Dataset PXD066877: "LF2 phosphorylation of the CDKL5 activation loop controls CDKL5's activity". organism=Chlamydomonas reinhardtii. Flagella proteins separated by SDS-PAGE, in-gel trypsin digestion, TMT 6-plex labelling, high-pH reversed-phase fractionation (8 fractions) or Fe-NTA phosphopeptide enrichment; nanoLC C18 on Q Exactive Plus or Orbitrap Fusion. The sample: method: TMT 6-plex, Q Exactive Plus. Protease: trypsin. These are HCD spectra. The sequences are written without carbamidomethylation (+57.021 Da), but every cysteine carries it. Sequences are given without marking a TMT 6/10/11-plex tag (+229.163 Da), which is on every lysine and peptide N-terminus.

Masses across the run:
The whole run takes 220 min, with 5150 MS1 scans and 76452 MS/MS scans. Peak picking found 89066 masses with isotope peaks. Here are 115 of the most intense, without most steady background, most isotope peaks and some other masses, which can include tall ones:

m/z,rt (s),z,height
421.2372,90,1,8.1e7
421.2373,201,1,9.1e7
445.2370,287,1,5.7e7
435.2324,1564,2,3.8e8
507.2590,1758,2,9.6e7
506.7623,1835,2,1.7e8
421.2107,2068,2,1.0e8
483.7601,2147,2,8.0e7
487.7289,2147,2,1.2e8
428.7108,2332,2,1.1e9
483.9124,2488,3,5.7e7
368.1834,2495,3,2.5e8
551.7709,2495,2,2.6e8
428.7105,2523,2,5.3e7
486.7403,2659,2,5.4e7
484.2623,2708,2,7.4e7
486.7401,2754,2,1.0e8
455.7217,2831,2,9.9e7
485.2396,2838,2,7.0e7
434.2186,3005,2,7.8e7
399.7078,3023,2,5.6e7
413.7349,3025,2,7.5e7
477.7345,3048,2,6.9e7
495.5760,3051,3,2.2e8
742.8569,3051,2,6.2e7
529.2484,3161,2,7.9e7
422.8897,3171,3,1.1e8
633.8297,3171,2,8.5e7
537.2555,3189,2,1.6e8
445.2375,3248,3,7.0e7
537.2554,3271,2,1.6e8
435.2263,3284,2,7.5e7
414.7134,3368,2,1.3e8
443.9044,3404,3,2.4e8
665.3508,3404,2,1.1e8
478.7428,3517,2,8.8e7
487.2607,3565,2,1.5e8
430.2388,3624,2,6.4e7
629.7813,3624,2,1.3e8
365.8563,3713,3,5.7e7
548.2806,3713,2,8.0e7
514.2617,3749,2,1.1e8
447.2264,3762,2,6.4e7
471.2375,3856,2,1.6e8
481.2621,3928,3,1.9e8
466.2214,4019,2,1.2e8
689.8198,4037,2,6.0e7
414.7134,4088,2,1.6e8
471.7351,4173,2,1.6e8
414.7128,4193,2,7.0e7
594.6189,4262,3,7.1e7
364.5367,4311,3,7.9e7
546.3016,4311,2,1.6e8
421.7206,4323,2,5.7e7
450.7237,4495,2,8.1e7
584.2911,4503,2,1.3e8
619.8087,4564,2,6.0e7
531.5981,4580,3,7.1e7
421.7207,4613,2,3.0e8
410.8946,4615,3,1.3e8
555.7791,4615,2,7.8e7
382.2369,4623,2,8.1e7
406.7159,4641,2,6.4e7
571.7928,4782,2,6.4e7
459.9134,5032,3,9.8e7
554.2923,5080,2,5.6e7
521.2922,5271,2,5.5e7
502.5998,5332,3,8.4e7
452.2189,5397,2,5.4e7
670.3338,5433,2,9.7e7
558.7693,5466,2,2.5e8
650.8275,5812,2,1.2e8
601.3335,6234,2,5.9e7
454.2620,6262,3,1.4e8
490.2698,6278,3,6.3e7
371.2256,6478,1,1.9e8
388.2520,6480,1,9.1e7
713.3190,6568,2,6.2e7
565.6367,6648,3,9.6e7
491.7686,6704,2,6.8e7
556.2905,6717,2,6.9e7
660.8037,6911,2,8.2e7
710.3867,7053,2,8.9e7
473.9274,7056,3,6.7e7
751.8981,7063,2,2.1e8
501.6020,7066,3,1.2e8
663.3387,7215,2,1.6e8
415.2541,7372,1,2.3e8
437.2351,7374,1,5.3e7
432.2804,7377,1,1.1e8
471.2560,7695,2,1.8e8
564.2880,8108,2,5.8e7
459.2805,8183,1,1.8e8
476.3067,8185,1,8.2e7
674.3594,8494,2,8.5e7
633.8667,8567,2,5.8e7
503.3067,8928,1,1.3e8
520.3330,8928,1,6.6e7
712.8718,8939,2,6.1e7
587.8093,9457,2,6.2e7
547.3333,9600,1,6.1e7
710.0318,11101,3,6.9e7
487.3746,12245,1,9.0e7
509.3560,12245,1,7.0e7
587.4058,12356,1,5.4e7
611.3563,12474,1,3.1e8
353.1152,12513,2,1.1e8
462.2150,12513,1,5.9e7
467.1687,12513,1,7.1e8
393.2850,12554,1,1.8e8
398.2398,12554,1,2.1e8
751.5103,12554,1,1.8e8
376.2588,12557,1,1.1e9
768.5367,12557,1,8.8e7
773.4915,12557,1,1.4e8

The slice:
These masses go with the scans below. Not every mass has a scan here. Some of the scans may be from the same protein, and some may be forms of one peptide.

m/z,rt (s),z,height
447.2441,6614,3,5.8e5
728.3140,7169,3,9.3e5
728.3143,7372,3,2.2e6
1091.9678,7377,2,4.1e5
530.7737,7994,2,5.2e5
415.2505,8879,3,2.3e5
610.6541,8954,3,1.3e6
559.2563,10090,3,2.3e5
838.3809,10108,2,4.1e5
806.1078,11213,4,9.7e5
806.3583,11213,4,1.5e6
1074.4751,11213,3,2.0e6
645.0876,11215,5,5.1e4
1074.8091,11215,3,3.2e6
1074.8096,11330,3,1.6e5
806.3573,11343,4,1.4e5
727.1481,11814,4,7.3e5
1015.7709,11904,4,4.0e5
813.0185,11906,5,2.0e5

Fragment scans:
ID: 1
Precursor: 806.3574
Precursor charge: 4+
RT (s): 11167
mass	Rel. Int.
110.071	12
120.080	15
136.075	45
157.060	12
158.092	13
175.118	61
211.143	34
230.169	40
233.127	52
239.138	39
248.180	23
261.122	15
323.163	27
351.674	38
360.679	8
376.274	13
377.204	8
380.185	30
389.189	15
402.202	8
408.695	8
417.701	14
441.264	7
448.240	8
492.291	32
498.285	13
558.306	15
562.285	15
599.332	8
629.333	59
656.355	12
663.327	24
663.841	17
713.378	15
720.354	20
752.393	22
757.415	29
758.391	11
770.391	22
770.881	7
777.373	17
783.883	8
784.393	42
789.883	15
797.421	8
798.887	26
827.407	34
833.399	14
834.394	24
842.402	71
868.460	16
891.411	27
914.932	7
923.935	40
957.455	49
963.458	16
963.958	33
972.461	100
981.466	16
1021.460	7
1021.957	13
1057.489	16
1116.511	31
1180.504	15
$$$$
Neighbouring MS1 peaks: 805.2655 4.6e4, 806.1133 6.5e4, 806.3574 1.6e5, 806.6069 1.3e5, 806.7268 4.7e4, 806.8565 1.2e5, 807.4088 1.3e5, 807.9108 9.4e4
Hits:
1. M[Oxidation]AGGTGGGGSSDPYSGGSS[Phospho]LRGTDYEAFVR picked at isotope +1, probability 65%
2. M[Oxidation]AGGTGGGGSSDPYSGGS[Phospho]SLRGTDYEAFVR picked at isotope +1, probability 30%
Too few site-determining ions to place the modification firmly.
Source protein: Uncharacterized protein (CHLRE_01g012800v5, A8HPD5)
Peak labels under the best match:
120.080: imm F
136.075: imm Y
158.092: y1-17
175.118: y1
230.169: cleaved tag
233.127: int(PY-28)
261.122: int(PY)
377.204: b1
441.264: b3-64
448.240: b2
492.291: y4
498.285: b4-64
562.285: b4
599.332: b5-64
656.355: b6-64
663.327: b5
663.841: y11^2
713.378: b7-64
720.354: b6
770.391: b8-64
777.373: b7
784.393: y6
798.887: y15-98^2
834.394: b8
842.402: y16-98^2
891.411: b9
923.935: y17-98^2
972.461: y18-98^2
1057.489: y9
1116.511: b12-64
1180.504: b12

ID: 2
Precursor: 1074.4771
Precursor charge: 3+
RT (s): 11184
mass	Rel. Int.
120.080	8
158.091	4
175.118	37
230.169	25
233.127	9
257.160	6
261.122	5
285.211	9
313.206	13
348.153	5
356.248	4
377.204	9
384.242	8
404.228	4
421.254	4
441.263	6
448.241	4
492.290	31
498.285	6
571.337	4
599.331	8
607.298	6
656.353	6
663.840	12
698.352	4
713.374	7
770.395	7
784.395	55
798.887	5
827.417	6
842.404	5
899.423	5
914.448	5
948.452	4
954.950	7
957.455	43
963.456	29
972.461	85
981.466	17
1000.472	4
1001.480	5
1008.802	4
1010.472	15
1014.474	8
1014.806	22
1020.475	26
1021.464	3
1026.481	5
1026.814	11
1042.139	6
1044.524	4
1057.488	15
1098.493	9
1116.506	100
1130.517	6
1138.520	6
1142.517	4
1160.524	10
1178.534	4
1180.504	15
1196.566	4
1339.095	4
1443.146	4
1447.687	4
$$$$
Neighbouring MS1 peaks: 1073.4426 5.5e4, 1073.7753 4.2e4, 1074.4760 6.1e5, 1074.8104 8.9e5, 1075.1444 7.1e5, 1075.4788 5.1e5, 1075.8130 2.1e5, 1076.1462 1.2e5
Hits:
1. M[Oxidation]AGGTGGGGSSDPYSGGSS[Phospho]LRGTDYEAFVR, probability 85%
2. M[Oxidation]AGGTGGGGSSDPYSGGS[Phospho]SLRGTDYEAFVR, probability 10%
Too few site-determining ions to place the modification firmly.
Source protein: Uncharacterized protein (CHLRE_01g012800v5, A8HPD5)
Peak labels under the best match:
120.080: imm F
158.091: y1-17
175.118: y1
230.169: cleaved tag
233.127: int(PY-28)
257.160: y2-17
261.122: int(PY)
348.153: int(PYS)
377.204: b1
384.242: b2-64
404.228: y3-17
421.254: y3
441.263: b3-64
448.241: b2
492.290: y4
498.285: b4-64
599.331: b5-64
607.298: y10^2
656.353: b6-64
663.840: y11^2
698.352: y12-98^2
713.374: b7-64
770.395: b8-64
784.395: y6
798.887: y15-98^2
827.417: b9-64
842.404: y16-98^2
899.423: y7
914.448: b10-64
972.461: y18-98^2
1000.472: y8
1001.480: b11-64
1057.488: y9
1116.506: b12-64
1180.504: b12
1196.566: y10-17

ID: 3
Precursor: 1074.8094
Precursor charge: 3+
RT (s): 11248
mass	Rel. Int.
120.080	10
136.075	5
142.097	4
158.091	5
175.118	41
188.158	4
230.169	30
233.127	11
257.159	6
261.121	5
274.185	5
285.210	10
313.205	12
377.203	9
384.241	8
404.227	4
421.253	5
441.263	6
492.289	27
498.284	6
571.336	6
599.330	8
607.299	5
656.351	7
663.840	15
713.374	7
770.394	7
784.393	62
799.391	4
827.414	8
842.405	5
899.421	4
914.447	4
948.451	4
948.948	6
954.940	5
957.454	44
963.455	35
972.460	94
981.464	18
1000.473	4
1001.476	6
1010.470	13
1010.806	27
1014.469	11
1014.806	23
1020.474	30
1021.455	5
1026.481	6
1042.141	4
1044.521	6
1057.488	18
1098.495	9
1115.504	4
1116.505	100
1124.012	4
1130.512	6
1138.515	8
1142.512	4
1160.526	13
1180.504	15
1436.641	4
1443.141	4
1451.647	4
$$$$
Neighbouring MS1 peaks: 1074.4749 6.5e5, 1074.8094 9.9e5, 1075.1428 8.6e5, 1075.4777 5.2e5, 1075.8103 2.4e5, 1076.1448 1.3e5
Hits:
1. M[Oxidation]AGGTGGGGSSDPYSGGSS[Phospho]LRGTDYEAFVR picked at isotope +1, probability 40%
2. M[Oxidation]AGGTGGGGSSDPYS[Phospho]GGSSLRGTDYEAFVR picked at isotope +1, probability 30%
3. M[Oxidation]AGGTGGGGSSDPYSGGS[Phospho]SLRGTDYEAFVR picked at isotope +1, probability 20%
Too few site-determining ions to place the modification firmly.
Source protein: Uncharacterized protein (CHLRE_01g012800v5, A8HPD5)
Peak labels under the best match:
120.080: imm F
136.075: imm Y
158.091: y1-17
175.118: y1
230.169: cleaved tag
257.159: y2-17
274.185: y2
377.203: b1
384.241: b2-64
404.227: y3-17
421.253: y3
441.263: b3-64
492.289: y4
498.284: b4-64
599.330: b5-64
607.299: y10^2
656.351: b6-64
663.840: y11^2
713.374: b7-64
770.394: b8-64
784.393: y6
827.414: b9-64
842.405: y16-98^2
899.421: y7
914.447: b10-64
972.460: y18-98^2
1000.473: y8
1001.476: b11-64
1021.455: y18^2
1057.488: y9
1116.505: b12-64
1180.504: b12

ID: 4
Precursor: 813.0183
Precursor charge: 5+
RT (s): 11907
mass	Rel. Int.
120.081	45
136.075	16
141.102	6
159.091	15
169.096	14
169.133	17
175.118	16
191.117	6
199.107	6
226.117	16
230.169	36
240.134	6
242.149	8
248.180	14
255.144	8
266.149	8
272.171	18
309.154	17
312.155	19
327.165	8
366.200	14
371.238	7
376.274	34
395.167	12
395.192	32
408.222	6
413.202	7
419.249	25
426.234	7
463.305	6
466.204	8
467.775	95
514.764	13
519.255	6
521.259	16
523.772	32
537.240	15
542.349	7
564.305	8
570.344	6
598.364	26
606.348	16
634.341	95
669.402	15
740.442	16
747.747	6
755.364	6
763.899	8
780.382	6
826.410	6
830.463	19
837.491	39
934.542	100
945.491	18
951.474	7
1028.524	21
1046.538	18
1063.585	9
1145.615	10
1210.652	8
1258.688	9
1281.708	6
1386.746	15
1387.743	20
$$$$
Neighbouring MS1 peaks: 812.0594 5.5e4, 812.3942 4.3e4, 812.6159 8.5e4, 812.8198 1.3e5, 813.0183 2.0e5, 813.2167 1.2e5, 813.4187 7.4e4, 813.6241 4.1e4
Hits:
1. SM[Oxidation]GLPVDTVLQPQTVTAAAAS[Phospho]SQGAAAFEPPAAGAVVPR picked at isotope +2, probability 25%
2. SM[Oxidation]GLPVDTVLQPQTVTAAAASS[Phospho]QGAAAFEPPAAGAVVPR picked at isotope +2, probability 25%
3. SM[Oxidation]GLPVDTVLQPQT[Phospho]VTAAAASSQGAAAFEPPAAGAVVPR picked at isotope +2, probability 25%
4. SM[Oxidation]GLPVDTVLQPQTVT[Phospho]AAAASSQGAAAFEPPAAGAVVPR picked at isotope +2, probability 20%
Too few site-determining ions to place the modification firmly.
Source protein: Uncharacterized protein (CHLRE_01g012800v5, A8HPD5)
Peak labels under the best match:
120.081: imm F
141.102: int(PA-28)
169.096: int(PA)
175.118: y1
226.117: int(QP)
230.169: cleaved tag
240.134: int(PAA)
242.149: int(LQ)
255.144: y2-17
266.149: int(PPA)
272.171: y2
309.154: int(PQT-18)
312.155: int(PVD)
327.165: int(PQT)
371.238: y3
395.192: int(EPPA)
413.202: int(PVDT)
419.249: y9^2
426.234: int(PQTV)
467.775: y10^2
521.259: b3
570.344: b4-64
598.364: y6
606.348: a4
634.341: b4
669.402: y7
740.442: y8
830.463: b6
837.491: y9
934.542: y10
945.491: b7
1028.524: b8-18
1046.538: b8
1063.585: y11
1145.615: b9
1210.652: y12
1258.688: b10
1386.746: b11
1387.743: b11 iso1

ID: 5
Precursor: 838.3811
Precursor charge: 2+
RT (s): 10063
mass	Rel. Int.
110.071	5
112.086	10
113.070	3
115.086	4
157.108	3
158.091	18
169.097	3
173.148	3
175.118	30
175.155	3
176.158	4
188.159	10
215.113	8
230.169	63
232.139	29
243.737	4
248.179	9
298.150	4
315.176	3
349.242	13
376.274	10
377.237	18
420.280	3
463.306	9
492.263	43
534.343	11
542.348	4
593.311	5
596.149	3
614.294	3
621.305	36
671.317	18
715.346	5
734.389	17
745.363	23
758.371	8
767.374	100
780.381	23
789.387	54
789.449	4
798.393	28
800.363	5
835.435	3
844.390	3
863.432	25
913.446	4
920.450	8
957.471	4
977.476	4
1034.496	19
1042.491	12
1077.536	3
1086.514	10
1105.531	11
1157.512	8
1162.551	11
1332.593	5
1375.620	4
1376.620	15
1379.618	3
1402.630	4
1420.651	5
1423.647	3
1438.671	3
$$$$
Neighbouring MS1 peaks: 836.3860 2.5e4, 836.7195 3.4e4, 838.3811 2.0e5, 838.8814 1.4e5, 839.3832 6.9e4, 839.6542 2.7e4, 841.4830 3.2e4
Hits:
1. FDELEGGGAGTT[Phospho]GR, probability 75%
2. FDELEGGGAGT[Phospho]TGR, probability 25%
Too few site-determining ions to place the modification firmly.
Source protein: Uncharacterized protein (CHLRE_01g012800v5, A8HPD5)
Peak labels under the best match:
112.086: imm R-17
157.108: y1-18
158.091: y1-17
175.118: y1
215.113: y2-17
230.169: cleaved tag
232.139: y2
315.176: y3-98
349.242: a1
377.237: b1
492.263: b2
593.311: a3
621.305: b3
715.346: y9-98
734.389: b4
789.387: prec-98^2
835.435: a5
844.390: y10-98
863.432: b5
920.450: b6
957.471: y11-98
977.476: b7
1034.496: b8
1077.536: a9
1086.514: y12-98
1105.531: b9
1162.551: b10

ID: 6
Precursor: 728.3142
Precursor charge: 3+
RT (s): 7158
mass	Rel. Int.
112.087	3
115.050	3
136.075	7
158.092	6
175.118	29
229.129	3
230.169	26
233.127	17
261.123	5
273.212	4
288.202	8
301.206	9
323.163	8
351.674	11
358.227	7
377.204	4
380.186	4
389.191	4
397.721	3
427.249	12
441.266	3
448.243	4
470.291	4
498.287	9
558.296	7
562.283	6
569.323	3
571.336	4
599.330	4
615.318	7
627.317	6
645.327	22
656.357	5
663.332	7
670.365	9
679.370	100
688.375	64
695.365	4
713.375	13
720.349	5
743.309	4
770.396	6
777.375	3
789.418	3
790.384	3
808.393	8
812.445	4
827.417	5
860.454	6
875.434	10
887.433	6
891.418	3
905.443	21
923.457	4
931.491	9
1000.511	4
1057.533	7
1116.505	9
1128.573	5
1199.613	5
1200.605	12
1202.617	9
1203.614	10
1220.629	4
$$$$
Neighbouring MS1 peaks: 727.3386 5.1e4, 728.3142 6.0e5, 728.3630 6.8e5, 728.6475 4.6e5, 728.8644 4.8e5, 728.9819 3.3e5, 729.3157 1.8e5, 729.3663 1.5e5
Against scan 2, this peptide measures about 1038.49 Da lighter. The peaks in common include that scan's b1, b2 and y1.
Hits:
1. M[Oxidation]AGGTGGGGSSDPYSGGSS[Phospho]LR, probability 50%
2. M[Oxidation]AGGTGGGGSSDPYSGGS[Phospho]SLR, probability 40%
Too few site-determining ions to place the modification firmly.
Source protein: Uncharacterized protein (CHLRE_01g012800v5, A8HPD5)
Peak labels under the best match:
112.087: imm R-17
136.075: imm Y
158.092: y1-17
175.118: y1
230.169: cleaved tag
288.202: y2
377.204: b1
441.266: b3-64
448.243: b2
498.287: b4-64
558.296: y6-98
562.283: b4
599.330: b5-64
645.327: b5-18
656.357: b6-64
663.332: b5
713.375: b7-64
720.349: b6
743.309: y7
770.396: b8-64
777.375: b7
808.393: y8-98
827.417: b9-64
891.418: b9
905.443: y9-98
1116.505: b12-64

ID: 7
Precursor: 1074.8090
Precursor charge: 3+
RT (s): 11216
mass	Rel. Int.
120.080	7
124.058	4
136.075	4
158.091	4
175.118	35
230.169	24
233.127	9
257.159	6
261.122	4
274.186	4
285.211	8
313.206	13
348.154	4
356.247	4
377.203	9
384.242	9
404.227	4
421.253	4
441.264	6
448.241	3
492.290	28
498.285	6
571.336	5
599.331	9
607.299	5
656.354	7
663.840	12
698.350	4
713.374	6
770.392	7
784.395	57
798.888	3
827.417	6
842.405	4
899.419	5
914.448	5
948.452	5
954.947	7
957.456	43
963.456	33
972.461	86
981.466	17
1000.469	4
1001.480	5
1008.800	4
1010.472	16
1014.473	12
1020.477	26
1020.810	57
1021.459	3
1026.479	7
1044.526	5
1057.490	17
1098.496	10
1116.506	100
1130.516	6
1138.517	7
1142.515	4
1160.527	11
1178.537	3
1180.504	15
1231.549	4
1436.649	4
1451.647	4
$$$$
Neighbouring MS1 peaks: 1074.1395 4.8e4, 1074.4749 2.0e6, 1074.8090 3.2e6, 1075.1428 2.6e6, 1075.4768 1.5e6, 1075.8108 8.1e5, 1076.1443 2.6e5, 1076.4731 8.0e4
Hits:
1. M[Oxidation]AGGTGGGGSSDPYSGGSS[Phospho]LRGTDYEAFVR picked at isotope +1, probability 85%
2. M[Oxidation]AGGTGGGGSSDPYSGGS[Phospho]SLRGTDYEAFVR picked at isotope +1, probability 10%
Too few site-determining ions to place the modification firmly.
Source protein: Uncharacterized protein (CHLRE_01g012800v5, A8HPD5)
Peak labels under the best match:
120.080: imm F
136.075: imm Y
158.091: y1-17
175.118: y1
230.169: cleaved tag
257.159: y2-17
274.186: y2
348.154: int(PYS)
377.203: b1
384.242: b2-64
404.227: y3-17
421.253: y3
441.264: b3-64
448.241: b2
492.290: y4
498.285: b4-64
599.331: b5-64
607.299: y10^2
656.354: b6-64
663.840: y11^2
698.350: y12-98^2
713.374: b7-64
770.392: b8-64
784.395: y6
798.888: y15-98^2
827.417: b9-64
842.405: y16-98^2
899.419: y7
914.448: b10-64
972.461: y18-98^2
1000.469: y8
1001.480: b11-64
1021.459: y18^2
1057.490: y9
1116.506: b12-64
1180.504: b12

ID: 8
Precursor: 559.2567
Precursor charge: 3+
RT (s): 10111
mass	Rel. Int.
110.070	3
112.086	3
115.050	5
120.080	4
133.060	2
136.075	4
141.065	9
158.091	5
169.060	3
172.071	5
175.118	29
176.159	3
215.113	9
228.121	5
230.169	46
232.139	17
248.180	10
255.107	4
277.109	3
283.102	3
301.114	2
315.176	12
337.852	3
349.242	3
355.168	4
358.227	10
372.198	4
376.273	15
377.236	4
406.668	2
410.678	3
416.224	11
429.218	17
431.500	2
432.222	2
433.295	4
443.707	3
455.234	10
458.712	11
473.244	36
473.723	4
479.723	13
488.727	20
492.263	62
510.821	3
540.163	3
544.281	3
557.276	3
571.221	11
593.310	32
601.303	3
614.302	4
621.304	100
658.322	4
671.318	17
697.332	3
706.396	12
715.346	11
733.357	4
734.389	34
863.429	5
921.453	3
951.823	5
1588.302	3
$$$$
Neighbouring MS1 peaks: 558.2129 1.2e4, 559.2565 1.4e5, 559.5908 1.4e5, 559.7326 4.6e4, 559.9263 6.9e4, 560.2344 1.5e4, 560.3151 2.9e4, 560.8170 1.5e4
Hits:
1. FDELEGGGAGTT[Phospho]GR, probability 75%
2. FDELEGGGAGT[Phospho]TGR, probability 25%
Too few site-determining ions to place the modification firmly.
Source protein: Uncharacterized protein (CHLRE_01g012800v5, A8HPD5)
Peak labels under the best match:
112.086: imm R-17
115.050: int(GG)
120.080: imm F
158.091: y1-17
172.071: int(GGG)
175.118: y1
215.113: y2-17
230.169: cleaved tag
232.139: y2
277.109: y5-18^2
301.114: int(EGGG)
315.176: y3-98
349.242: a1
377.236: b1
416.224: y4-98
473.244: y5-98
492.263: b2
544.281: y6-98
571.221: y5
593.310: a3
601.303: y7-98
621.304: b3
658.322: y8-98
706.396: a4
715.346: y9-98
734.389: b4
863.429: b5

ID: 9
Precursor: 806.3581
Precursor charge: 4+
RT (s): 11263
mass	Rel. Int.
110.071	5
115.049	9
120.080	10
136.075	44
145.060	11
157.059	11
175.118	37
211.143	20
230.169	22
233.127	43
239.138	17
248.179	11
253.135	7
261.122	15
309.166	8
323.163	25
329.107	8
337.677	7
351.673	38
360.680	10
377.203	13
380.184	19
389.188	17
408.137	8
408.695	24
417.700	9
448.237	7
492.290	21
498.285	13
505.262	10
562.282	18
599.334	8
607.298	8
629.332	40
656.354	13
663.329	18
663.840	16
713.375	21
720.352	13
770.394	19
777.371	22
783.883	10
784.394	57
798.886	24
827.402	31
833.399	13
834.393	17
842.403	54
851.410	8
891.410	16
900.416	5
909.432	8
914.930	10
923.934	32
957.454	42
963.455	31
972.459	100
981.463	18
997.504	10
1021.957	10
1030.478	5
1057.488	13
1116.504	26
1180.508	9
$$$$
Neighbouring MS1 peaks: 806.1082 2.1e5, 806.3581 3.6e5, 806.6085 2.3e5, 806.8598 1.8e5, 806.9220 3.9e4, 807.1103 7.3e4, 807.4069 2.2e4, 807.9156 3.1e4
Hits:
1. M[Oxidation]AGGTGGGGSSDPYSGGSS[Phospho]LRGTDYEAFVR picked at isotope +1, probability 65%
2. M[Oxidation]AGGTGGGGSSDPYSGGS[Phospho]SLRGTDYEAFVR picked at isotope +1, probability 30%
Too few site-determining ions to place the modification firmly.
Source protein: Uncharacterized protein (CHLRE_01g012800v5, A8HPD5)
Peak labels under the best match:
115.049: int(GG)
120.080: imm F
136.075: imm Y
145.060: int(GS)
175.118: y1
230.169: cleaved tag
233.127: int(PY-28)
261.122: int(PY)
377.203: b1
408.137: int(DYE)
448.237: b2
492.290: y4
498.285: b4-64
505.262: b3
562.282: b4
599.334: b5-64
607.298: y10^2
656.354: b6-64
663.329: b5
663.840: y11^2
713.375: b7-64
720.352: b6
770.394: b8-64
777.371: b7
784.394: y6
798.886: y15-98^2
834.393: b8
842.403: y16-98^2
891.410: b9
923.934: y17-98^2
972.459: y18-98^2
1057.488: y9
1116.504: b12-64
1180.508: b12

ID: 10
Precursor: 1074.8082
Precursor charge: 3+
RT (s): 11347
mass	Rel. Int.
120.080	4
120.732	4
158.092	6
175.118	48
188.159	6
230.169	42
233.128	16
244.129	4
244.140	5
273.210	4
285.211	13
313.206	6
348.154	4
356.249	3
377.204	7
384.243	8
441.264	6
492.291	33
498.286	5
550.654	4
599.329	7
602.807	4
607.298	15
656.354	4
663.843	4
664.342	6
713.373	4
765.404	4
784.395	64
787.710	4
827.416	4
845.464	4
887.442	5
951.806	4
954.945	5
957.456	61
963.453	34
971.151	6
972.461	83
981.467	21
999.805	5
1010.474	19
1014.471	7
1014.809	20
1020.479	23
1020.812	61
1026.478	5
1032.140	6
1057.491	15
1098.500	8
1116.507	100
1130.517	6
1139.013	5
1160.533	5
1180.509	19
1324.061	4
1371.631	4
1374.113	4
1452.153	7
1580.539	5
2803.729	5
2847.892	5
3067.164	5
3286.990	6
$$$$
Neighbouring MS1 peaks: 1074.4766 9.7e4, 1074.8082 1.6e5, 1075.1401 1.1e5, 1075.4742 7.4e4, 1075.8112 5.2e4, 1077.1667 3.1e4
Hits:
1. M[Oxidation]AGGTGGGGSSDPYSGGSS[Phospho]LRGTDYEAFVR picked at isotope +1, probability 35%
2. M[Oxidation]AGGTGGGGSSDPYS[Phospho]GGSSLRGTDYEAFVR picked at isotope +1, probability 25%
3. M[Oxidation]AGGTGGGGSSDPYSGGS[Phospho]SLRGTDYEAFVR picked at isotope +1, probability 25%
Too few site-determining ions to place the modification firmly.
Source protein: Uncharacterized protein (CHLRE_01g012800v5, A8HPD5)
Peak labels under the best match:
120.080: imm F
158.092: y1-17
175.118: y1
230.169: cleaved tag
348.154: int(PYS)
377.204: b1
384.243: b2-64
441.264: b3-64
492.291: y4
498.286: b4-64
599.329: b5-64
607.298: y10^2
656.354: b6-64
663.843: y11^2
664.342: y11^2 iso1
713.373: b7-64
784.395: y6
827.416: b9-64
972.461: y18-98^2
1057.491: y9
1116.507: b12-64
1180.509: b12
1374.113: y29-98^2

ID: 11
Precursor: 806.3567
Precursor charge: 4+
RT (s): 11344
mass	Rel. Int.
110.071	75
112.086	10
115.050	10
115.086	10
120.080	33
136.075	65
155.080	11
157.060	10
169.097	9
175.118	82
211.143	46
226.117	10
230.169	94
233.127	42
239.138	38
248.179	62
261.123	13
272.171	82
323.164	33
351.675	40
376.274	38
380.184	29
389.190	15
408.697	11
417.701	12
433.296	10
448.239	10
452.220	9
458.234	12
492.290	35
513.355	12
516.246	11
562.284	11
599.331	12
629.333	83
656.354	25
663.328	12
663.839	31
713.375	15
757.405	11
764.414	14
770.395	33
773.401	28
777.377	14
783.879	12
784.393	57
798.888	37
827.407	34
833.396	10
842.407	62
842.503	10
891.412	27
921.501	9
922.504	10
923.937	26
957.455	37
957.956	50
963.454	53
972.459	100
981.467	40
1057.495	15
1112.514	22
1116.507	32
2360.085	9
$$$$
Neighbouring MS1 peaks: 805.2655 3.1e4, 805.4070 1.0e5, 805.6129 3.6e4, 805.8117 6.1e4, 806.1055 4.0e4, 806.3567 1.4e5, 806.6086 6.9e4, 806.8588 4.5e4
Hits:
1. M[Oxidation]AGGTGGGGSSDPYSGGSS[Phospho]LRGTDYEAFVR picked at isotope +1, probability 70%
2. M[Oxidation]AGGTGGGGSSDPYSGGS[Phospho]SLRGTDYEAFVR picked at isotope +1, probability 30%
Too few site-determining ions to place the modification firmly.
Source protein: Uncharacterized protein (CHLRE_01g012800v5, A8HPD5)
Peak labels under the best match:
112.086: imm R-17
120.080: imm F
136.075: imm Y
175.118: y1
230.169: cleaved tag
448.239: b2
492.290: y4
562.284: b4
599.331: b5-64
656.354: b6-64
663.328: b5
663.839: y11^2
713.375: b7-64
770.395: b8-64
777.377: b7
784.393: y6
798.888: y15-98^2
842.407: y16-98^2
891.412: b9
923.937: y17-98^2
972.459: y18-98^2
1057.495: y9
1116.507: b12-64

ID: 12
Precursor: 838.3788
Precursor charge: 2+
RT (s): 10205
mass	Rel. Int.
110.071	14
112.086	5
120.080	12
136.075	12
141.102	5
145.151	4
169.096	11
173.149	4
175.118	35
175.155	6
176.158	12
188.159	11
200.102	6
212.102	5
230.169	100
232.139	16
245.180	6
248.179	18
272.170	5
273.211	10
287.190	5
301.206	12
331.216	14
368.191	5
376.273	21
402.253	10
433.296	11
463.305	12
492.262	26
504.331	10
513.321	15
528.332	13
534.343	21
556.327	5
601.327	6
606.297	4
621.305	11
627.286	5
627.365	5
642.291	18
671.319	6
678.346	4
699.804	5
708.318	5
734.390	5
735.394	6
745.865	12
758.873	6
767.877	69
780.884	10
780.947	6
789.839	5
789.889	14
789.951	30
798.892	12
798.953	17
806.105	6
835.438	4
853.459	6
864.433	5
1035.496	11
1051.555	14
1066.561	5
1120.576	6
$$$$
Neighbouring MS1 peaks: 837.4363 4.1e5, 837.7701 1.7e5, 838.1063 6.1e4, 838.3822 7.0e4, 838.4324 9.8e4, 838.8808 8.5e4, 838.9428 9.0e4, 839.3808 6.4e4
Hits:
1. FDELEGGGAGTT[Phospho]GR, probability 55%
2. FDELEGGGAGT[Phospho]TGR, probability 35%
Too few site-determining ions to place the modification firmly.
Source protein: Uncharacterized protein (CHLRE_01g012800v5, A8HPD5)
Peak labels under the best match:
112.086: imm R-17
120.080: imm F
175.118: y1
230.169: cleaved tag
232.139: y2
492.262: b2
621.305: b3
734.390: b4

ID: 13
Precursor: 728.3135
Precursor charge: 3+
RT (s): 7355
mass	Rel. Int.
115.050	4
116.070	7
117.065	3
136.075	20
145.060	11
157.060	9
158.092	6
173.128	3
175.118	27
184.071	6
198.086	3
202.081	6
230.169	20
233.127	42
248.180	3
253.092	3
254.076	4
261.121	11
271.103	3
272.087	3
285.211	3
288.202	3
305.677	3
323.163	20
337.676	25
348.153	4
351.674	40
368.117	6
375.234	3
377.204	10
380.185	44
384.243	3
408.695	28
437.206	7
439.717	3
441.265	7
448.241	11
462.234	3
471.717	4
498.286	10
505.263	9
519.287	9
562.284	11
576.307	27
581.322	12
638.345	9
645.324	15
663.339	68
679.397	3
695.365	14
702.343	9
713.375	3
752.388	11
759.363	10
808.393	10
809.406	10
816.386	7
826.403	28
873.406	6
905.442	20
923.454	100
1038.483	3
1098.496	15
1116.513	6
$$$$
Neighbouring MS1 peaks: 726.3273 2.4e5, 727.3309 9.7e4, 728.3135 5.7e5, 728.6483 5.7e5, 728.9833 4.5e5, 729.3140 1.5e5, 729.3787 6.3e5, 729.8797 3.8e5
Against scan 2, this peptide measures about 1038.49 Da lighter. Shared peaks include scan 2's b1, b2 and y1.
Hits:
1. M[Oxidation]AGGT[Phospho]GGGGSSDPYSGGSSLR, probability 99%
Source protein: Uncharacterized protein (CHLRE_01g012800v5, A8HPD5)
Peak labels:
115.050: int(GG)
117.065: int(GS-28)
136.075: imm Y
145.060: int(GS)
158.092: y1-17
175.118: y1
184.071: int(GGS-18)
202.081: int(GGS)
230.169: cleaved tag
233.127: int(PY-28)
261.121: int(PY)
288.202: y2
348.153: int(PYS)
375.234: y3
377.204: b1
384.243: b2-64
441.265: b3-64
448.241: b2
462.234: y9^2
498.286: b4-64
505.263: b3
519.287: y5
562.284: b4
576.307: y6
645.324: b5-98
663.339: y7
702.343: b6-98
759.363: b7-98
808.393: y8-18
816.386: b8-98
826.403: y8
873.406: b9-98
905.442: y9-18
923.454: y9
1038.483: y10

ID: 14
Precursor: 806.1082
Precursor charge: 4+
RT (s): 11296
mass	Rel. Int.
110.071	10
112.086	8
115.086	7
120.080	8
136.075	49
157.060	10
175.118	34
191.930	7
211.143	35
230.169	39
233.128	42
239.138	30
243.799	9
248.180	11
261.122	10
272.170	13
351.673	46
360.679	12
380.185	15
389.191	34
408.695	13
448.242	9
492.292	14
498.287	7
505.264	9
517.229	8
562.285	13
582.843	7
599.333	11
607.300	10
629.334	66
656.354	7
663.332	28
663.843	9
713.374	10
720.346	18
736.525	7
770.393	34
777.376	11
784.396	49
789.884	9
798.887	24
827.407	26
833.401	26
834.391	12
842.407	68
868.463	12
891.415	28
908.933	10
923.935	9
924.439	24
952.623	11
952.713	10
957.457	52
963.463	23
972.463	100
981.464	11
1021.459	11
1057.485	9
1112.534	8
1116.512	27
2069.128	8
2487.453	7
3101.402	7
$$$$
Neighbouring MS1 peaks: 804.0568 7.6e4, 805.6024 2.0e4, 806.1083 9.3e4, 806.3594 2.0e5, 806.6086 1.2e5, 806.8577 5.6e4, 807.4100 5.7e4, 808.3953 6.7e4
Same neutral mass as scan 2, in a different charge state, but 2 min later. The peaks in common include scan 2's b2, y1, y4, y6, y9, y10^2 and y11^2.
Hits:
1. M[Oxidation]AGGTGGGGSSDPYSGGSS[Phospho]LRGTDYEAFVR, probability 60%
2. M[Oxidation]AGGTGGGGSSDPYSGGS[Phospho]SLRGTDYEAFVR, probability 35%
Too few site-determining ions to place the modification firmly.
Source protein: Uncharacterized protein (CHLRE_01g012800v5, A8HPD5)
Peak labels under the best match:
112.086: imm R-17
120.080: imm F
136.075: imm Y
175.118: y1
230.169: cleaved tag
233.128: int(PY-28)
261.122: int(PY)
448.242: b2
492.292: y4
498.287: b4-64
505.264: b3
562.285: b4
599.333: b5-64
607.300: y10^2
656.354: b6-64
663.332: b5
663.843: y11^2
713.374: b7-64
720.346: b6
770.393: b8-64
777.376: b7
784.396: y6
798.887: y15-98^2
834.391: b8
842.407: y16-98^2
891.415: b9
923.935: y17-98^2
972.463: y18-98^2
1021.459: y18^2
1057.485: y9
1116.512: b12-64

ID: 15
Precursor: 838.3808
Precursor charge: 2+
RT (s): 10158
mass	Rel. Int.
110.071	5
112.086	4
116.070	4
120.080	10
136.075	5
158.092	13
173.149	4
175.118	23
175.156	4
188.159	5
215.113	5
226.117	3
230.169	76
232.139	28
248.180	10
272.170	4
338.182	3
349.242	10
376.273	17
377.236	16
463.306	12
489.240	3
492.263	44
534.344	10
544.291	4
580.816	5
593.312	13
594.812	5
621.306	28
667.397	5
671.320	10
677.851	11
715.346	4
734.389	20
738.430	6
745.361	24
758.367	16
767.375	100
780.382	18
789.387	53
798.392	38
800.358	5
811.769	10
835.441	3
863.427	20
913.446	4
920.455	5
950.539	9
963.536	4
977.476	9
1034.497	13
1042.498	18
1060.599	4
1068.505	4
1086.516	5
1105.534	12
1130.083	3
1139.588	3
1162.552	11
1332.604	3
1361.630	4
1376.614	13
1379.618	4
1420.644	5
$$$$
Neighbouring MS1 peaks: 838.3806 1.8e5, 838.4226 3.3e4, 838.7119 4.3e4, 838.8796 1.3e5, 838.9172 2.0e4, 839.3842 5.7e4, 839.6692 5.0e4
Hits:
1. FDELEGGGAGTT[Phospho]GR, probability 55%
2. FDELEGGGAGT[Phospho]TGR, probability 45%
Too few site-determining ions to place the modification firmly.
Source protein: Uncharacterized protein (CHLRE_01g012800v5, A8HPD5)
Peak labels under the best match:
112.086: imm R-17
120.080: imm F
158.092: y1-17
175.118: y1
215.113: y2-17
230.169: cleaved tag
232.139: y2
349.242: a1
377.236: b1
492.263: b2
593.312: a3
621.306: b3
715.346: y9-98
734.389: b4
789.387: prec-98^2
835.441: a5
863.427: b5
920.455: b6
977.476: b7
1034.497: b8
1086.516: y12-98
1105.534: b9
1162.552: b10

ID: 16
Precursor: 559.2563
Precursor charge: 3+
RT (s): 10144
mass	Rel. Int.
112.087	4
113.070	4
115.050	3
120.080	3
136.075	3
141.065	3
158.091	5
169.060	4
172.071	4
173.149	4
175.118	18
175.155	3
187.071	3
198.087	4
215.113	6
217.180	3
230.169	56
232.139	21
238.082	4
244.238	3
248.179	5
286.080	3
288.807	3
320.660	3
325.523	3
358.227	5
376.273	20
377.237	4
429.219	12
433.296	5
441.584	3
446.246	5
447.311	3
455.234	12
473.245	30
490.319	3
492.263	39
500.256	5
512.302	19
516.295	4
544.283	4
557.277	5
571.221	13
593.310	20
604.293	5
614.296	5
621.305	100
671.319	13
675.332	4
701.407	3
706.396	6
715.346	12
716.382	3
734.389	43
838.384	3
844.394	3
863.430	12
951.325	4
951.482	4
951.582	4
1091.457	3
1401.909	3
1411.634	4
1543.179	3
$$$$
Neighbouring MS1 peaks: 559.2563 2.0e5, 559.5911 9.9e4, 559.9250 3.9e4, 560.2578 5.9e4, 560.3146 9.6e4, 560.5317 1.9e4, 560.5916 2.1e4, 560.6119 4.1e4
Hits:
1. FDELEGGGAGT[Phospho]TGR, probability 55%
2. FDELEGGGAGTT[Phospho]GR, probability 40%
Too few site-determining ions to place the modification firmly.
Source protein: Uncharacterized protein (CHLRE_01g012800v5, A8HPD5)
Peak labels under the best match:
112.087: imm R-17
115.050: int(GG)
120.080: imm F
158.091: y1-17
169.060: int(EG-18)
172.071: int(GGG)
175.118: y1
187.071: int(EG)
215.113: y2-17
230.169: cleaved tag
232.139: y2
377.237: b1
473.245: y5-98
492.263: b2
544.283: y6-98
571.221: y5
593.310: a3
621.305: b3
706.396: a4
715.346: y9-98
716.382: b4-18
734.389: b4
844.394: y10-98
863.430: b5

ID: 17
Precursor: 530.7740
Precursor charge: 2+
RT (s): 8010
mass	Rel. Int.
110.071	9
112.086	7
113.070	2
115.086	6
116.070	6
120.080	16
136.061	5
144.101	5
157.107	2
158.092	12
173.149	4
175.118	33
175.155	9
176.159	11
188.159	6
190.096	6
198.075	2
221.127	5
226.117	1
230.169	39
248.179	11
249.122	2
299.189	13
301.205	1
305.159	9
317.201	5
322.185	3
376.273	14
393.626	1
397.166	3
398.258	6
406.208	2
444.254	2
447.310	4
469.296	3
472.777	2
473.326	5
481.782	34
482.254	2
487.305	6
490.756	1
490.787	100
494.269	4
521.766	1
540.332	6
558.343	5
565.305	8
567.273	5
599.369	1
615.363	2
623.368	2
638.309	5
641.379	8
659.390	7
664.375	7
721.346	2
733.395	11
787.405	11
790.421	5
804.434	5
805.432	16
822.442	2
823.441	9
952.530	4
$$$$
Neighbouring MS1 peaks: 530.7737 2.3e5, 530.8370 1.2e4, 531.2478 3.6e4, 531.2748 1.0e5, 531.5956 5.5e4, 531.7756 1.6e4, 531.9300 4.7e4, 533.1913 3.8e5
Hits:
1. S[Phospho]VAATFR, probability 99%
Source protein: Uncharacterized protein (CHLRE_01g012800v5, A8HPD5)
Peak labels:
112.086: imm R-17
120.080: imm F
157.107: y1-18
158.092: y1-17
175.118: y1
230.169: cleaved tag
305.159: y2-17
322.185: y2
397.166: b1
398.258: b2-98
406.208: y3-17
469.296: b3-98
481.782: prec-98^2
494.269: y4
521.766: prec-18^2
540.332: b4-98
565.305: y5
567.273: b3
638.309: b4
641.379: b5-98
664.375: y6
721.346: b5-18

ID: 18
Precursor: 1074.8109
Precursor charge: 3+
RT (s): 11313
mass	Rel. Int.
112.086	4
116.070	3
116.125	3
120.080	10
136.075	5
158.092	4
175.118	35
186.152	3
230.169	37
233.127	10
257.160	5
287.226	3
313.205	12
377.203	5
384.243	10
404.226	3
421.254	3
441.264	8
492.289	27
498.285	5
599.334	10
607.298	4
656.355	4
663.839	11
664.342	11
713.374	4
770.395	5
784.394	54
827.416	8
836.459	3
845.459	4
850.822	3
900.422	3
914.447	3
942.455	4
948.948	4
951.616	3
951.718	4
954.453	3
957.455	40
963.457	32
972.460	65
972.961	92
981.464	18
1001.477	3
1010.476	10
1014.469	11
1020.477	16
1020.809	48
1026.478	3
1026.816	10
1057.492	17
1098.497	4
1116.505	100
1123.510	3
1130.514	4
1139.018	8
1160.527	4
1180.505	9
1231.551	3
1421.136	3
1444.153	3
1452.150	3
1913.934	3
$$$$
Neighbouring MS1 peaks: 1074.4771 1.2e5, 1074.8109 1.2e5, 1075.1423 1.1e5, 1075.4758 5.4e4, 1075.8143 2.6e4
Hits:
1. M[Oxidation]AGGTGGGGSSDPYSGGSS[Phospho]LRGTDYEAFVR picked at isotope +1, probability 30%
2. M[Oxidation]AGGTGGGGSSDPYS[Phospho]GGSSLRGTDYEAFVR picked at isotope +1, probability 25%
3. M[Oxidation]AGGTGGGGSSDPYSGGS[Phospho]SLRGTDYEAFVR picked at isotope +1, probability 20%
4. M[Oxidation]AGGT[Phospho]GGGGSSDPYSGGSSLRGTDYEAFVR picked at isotope +1, probability 5%
Too few site-determining ions to place the modification firmly.
Source protein: Uncharacterized protein (CHLRE_01g012800v5, A8HPD5)
Peak labels under the best match:
112.086: imm R-17
120.080: imm F
136.075: imm Y
158.092: y1-17
175.118: y1
230.169: cleaved tag
257.160: y2-17
377.203: b1
384.243: b2-64
404.226: y3-17
421.254: y3
441.264: b3-64
492.289: y4
498.285: b4-64
599.334: b5-64
607.298: y10^2
656.355: b6-64
663.839: y11^2
664.342: y11^2 iso1
713.374: b7-64
770.395: b8-64
784.394: y6
827.416: b9-64
914.447: b10-64
972.460: y18-98^2
972.961: y18-98^2 iso1
1001.477: b11-64
1057.492: y9
1116.505: b12-64
1180.505: b12

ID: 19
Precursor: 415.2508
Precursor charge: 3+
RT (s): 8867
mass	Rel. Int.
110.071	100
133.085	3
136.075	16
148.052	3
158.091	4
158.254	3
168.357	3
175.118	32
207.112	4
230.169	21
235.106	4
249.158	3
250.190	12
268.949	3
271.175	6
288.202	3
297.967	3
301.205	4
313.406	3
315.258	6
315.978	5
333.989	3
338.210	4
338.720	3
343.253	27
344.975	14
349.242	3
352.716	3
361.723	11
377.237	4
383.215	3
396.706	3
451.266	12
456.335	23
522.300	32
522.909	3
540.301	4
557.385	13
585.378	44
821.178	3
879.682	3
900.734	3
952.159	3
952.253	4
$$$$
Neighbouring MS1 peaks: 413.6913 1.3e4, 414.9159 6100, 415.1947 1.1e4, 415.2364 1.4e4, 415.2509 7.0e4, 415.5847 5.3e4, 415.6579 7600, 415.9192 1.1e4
Hits:
1. LLEHAYLR, probability 99%
Source protein: Uncharacterized protein (CHLRE_01g012800v5, A8HPD5)
Peak labels:
110.071: imm H
136.075: imm Y
158.091: y1-17
175.118: y1
207.112: int(AY-28)
230.169: cleaved tag
235.106: int(AY)
271.175: y2-17
288.202: y2
315.258: a1
343.253: b1
352.716: b4-18^2
361.723: b4^2
451.266: y3
456.335: b2
522.300: y4
557.385: a3
585.378: b3

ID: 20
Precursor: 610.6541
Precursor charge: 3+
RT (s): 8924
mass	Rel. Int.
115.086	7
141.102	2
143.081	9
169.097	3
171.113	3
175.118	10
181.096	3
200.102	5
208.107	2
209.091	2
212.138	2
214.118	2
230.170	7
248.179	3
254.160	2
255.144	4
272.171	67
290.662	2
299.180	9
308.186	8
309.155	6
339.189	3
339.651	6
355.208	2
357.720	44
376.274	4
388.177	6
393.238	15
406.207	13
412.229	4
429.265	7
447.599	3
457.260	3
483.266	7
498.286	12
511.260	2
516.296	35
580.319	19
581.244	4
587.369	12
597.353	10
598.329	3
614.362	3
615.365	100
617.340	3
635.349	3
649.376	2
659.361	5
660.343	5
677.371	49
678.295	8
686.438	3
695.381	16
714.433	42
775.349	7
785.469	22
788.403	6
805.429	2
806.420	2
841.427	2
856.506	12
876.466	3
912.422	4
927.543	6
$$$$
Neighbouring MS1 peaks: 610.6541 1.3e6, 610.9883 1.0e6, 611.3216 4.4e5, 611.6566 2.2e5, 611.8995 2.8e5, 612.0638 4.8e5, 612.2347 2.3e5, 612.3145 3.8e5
Hits:
1. GAASVVAAAQPPAGT[Phospho]PR, probability 99%
Source protein: Uncharacterized protein (CHLRE_01g012800v5, A8HPD5)
Peak labels:
115.086: int(AA-28)
141.102: int(PA-28)
143.081: int(AA)
169.097: int(PA)
171.113: int(VA)
175.118: y1
200.102: int(AQ)
214.118: int(AAA)
230.170: cleaved tag
254.160: y2-18
255.144: y2-17
272.171: y2
290.662: y6-98^2
339.189: y7-98^2
339.651: y6^2
355.208: y3-98
388.177: y7^2
412.229: y4-98
429.265: b3
483.266: y5-98
498.286: b4-18
516.296: b4
580.319: y6-98
581.244: y5
587.369: a5
597.353: b5-18
615.365: b5
677.371: y7-98
678.295: y6
686.438: a6
714.433: b6
775.349: y7
785.469: b7
805.429: y8-98
856.506: b8
876.466: y9-98
927.543: b9

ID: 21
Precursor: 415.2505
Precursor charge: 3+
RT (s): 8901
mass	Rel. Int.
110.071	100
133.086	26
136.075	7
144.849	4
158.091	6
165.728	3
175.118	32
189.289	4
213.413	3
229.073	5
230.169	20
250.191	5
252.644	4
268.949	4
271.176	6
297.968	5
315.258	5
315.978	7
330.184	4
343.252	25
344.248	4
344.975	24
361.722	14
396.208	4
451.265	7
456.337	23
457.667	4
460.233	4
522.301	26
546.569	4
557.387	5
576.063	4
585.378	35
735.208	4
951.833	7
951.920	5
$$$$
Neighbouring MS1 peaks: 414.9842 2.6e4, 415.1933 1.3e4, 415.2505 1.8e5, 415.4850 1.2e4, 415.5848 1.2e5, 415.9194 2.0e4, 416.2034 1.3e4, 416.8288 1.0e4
Same precursor as scan 19. Shared peaks include scan 19's b1, b2, b3, b4^2, y1, y3 and y4.
Hits:
1. LLEHAYLR, probability 99%
Source protein: Uncharacterized protein (CHLRE_01g012800v5, A8HPD5)
Peak labels:
110.071: imm H
136.075: imm Y
158.091: y1-17
175.118: y1
230.169: cleaved tag
271.176: y2-17
315.258: a1
330.184: y5^2
343.252: b1
361.722: b4^2
451.265: y3
456.337: b2
522.301: y4
557.387: a3
585.378: b3

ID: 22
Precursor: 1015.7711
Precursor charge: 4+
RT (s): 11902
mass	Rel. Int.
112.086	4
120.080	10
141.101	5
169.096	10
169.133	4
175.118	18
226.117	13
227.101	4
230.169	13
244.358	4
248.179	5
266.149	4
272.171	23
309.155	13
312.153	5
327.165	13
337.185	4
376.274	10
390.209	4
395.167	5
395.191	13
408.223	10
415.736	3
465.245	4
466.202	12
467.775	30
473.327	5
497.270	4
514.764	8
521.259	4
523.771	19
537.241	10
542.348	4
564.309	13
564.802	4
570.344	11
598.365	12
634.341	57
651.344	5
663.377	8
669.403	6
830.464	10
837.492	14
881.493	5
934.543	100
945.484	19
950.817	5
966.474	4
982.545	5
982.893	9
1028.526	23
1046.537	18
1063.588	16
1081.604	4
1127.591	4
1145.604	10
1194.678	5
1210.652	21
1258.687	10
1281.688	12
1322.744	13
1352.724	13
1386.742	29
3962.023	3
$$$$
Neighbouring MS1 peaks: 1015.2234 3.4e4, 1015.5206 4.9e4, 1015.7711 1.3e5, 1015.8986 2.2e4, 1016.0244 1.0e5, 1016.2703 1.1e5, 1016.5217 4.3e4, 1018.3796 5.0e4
Hits:
1. SM[Oxidation]GLPVDTVLQPQTVTAAAASS[Phospho]QGAAAFEPPAAGAVVPR picked at isotope +1, probability 25%
2. SM[Oxidation]GLPVDTVLQPQTVTAAAAS[Phospho]SQGAAAFEPPAAGAVVPR picked at isotope +1, probability 25%
3. SM[Oxidation]GLPVDTVLQPQTVT[Phospho]AAAASSQGAAAFEPPAAGAVVPR picked at isotope +1, probability 15%
4. SM[Oxidation]GLPVDTVLQPQT[Phospho]VTAAAASSQGAAAFEPPAAGAVVPR picked at isotope +1, probability 15%
Too few site-determining ions to place the modification firmly.
Source protein: Uncharacterized protein (CHLRE_01g012800v5, A8HPD5)
Peak labels under the best match:
112.086: imm R-17
120.080: imm F
141.101: int(PA-28)
169.096: int(PA)
175.118: y1
226.117: int(QP)
227.101: int(EP)
230.169: cleaved tag
266.149: int(PPA)
272.171: y2
309.155: int(PQT-18)
312.153: int(PVD)
327.165: int(PQT)
337.185: int(PPAA)
395.191: int(EPPA)
465.245: int(PPAAGA)
467.775: y10^2
521.259: b3
570.344: b4-64
598.365: y6
634.341: b4
669.403: y7
830.464: b6
837.492: y9
881.493: b7-64
934.543: y10
945.484: b7
1028.526: b8-18
1046.537: b8
1063.588: y11
1081.604: b9-64
1127.591: b9-18
1145.604: b9
1210.652: y12
1258.687: b10
1281.688: y13
1322.744: b11-64
1352.724: y14
1386.742: b11

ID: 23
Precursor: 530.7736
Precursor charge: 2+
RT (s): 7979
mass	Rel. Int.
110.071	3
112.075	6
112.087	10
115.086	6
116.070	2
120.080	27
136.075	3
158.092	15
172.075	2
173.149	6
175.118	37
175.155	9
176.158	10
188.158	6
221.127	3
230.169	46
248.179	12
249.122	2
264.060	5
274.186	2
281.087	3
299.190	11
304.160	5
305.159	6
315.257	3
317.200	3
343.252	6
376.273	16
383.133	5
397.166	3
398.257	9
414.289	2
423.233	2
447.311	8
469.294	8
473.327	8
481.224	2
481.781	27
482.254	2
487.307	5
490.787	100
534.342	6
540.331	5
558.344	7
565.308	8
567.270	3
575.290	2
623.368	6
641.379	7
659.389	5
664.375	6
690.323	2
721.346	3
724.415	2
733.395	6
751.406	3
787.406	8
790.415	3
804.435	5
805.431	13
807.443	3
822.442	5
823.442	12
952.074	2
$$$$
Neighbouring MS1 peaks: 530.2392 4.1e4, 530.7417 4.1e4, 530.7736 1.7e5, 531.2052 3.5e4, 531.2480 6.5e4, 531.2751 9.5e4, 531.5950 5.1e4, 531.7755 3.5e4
Same precursor as scan 17. The peaks in common include that scan's b1, b3, y1, y5 and y6.
Hits:
1. S[Phospho]VAATFR, probability 99%
Source protein: Uncharacterized protein (CHLRE_01g012800v5, A8HPD5)
Peak labels:
112.087: imm R-17
120.080: imm F
158.092: y1-17
175.118: y1
230.169: cleaved tag
305.159: y2-17
397.166: b1
398.257: b2-98
423.233: y3
469.294: b3-98
481.781: prec-98^2
540.331: b4-98
565.308: y5
567.270: b3
641.379: b5-98
664.375: y6
721.346: b5-18

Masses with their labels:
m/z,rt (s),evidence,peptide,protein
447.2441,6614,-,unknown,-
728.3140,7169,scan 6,M[Oxidation]AGGTGGGGSSDPYSGGSS[Phospho]LR (site uncertain),Uncharacterized protein (A8HPD5)
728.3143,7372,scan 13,M[Oxidation]AGGT[Phospho]GGGGSSDPYSGGSSLR,Uncharacterized protein (A8HPD5)
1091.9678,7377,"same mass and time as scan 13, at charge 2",M[Oxidation]AGGT[Phospho]GGGGSSDPYSGGSSLR,Uncharacterized protein (A8HPD5)
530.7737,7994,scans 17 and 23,S[Phospho]VAATFR,Uncharacterized protein (A8HPD5)
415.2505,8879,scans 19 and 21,LLEHAYLR,Uncharacterized protein (A8HPD5)
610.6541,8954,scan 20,GAASVVAAAQPPAGT[Phospho]PR,Uncharacterized protein (A8HPD5)
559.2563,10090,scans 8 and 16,FDELEGGGAGTT[Phospho]GR (site uncertain),Uncharacterized protein (A8HPD5)
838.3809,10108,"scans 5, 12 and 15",FDELEGGGAGTT[Phospho]GR (site uncertain),Uncharacterized protein (A8HPD5)
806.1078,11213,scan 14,M[Oxidation]AGGTGGGGSSDPYSGGSS[Phospho]LRGTDYEAFVR (site uncertain),Uncharacterized protein (A8HPD5)
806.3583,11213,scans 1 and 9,M[Oxidation]AGGTGGGGSSDPYSGGSS[Phospho]LRGTDYEAFVR picked at isotope +1 (site uncertain),Uncharacterized protein (A8HPD5)
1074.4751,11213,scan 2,M[Oxidation]AGGTGGGGSSDPYSGGSS[Phospho]LRGTDYEAFVR (site uncertain),Uncharacterized protein (A8HPD5)
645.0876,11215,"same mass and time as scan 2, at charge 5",M[Oxidation]AGGTGGGGSSDPYSGGSS[Phospho]LRGTDYEAFVR (site uncertain),Uncharacterized protein (A8HPD5)
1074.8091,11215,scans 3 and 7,M[Oxidation]AGGTGGGGSSDPYSGGSS[Phospho]LRGTDYEAFVR picked at isotope +1 (site uncertain),Uncharacterized protein (A8HPD5)
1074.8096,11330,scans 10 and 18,M[Oxidation]AGGTGGGGSSDPYSGGSS[Phospho]LRGTDYEAFVR picked at isotope +1 (site uncertain),Uncharacterized protein (A8HPD5)
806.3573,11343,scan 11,M[Oxidation]AGGTGGGGSSDPYSGGSS[Phospho]LRGTDYEAFVR picked at isotope +1 (site uncertain),Uncharacterized protein (A8HPD5)
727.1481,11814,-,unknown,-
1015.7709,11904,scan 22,SM[Oxidation]GLPVDTVLQPQTVTAAAASS[Phospho]QGAAAFEPPAAGAVVPR picked at isotope +1 (site uncertain),Uncharacterized protein (A8HPD5)
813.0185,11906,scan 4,SM[Oxidation]GLPVDTVLQPQTVTAAAAS[Phospho]SQGAAAFEPPAAGAVVPR picked at isotope +2 (site uncertain),Uncharacterized protein (A8HPD5)

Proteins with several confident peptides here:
- Scans 1, 2, 3, 4, 5, 6, 7, 8, 9, 10, 11, 12, 13, 14, 15, 16, 17, 18, 19, 20, 21, 22 and 23: 7 peptides of Uncharacterized protein (CHLRE_01g012800v5, A8HPD5). These scans cover residues 21-37, 176-183 and 312-401 of its 447 residues.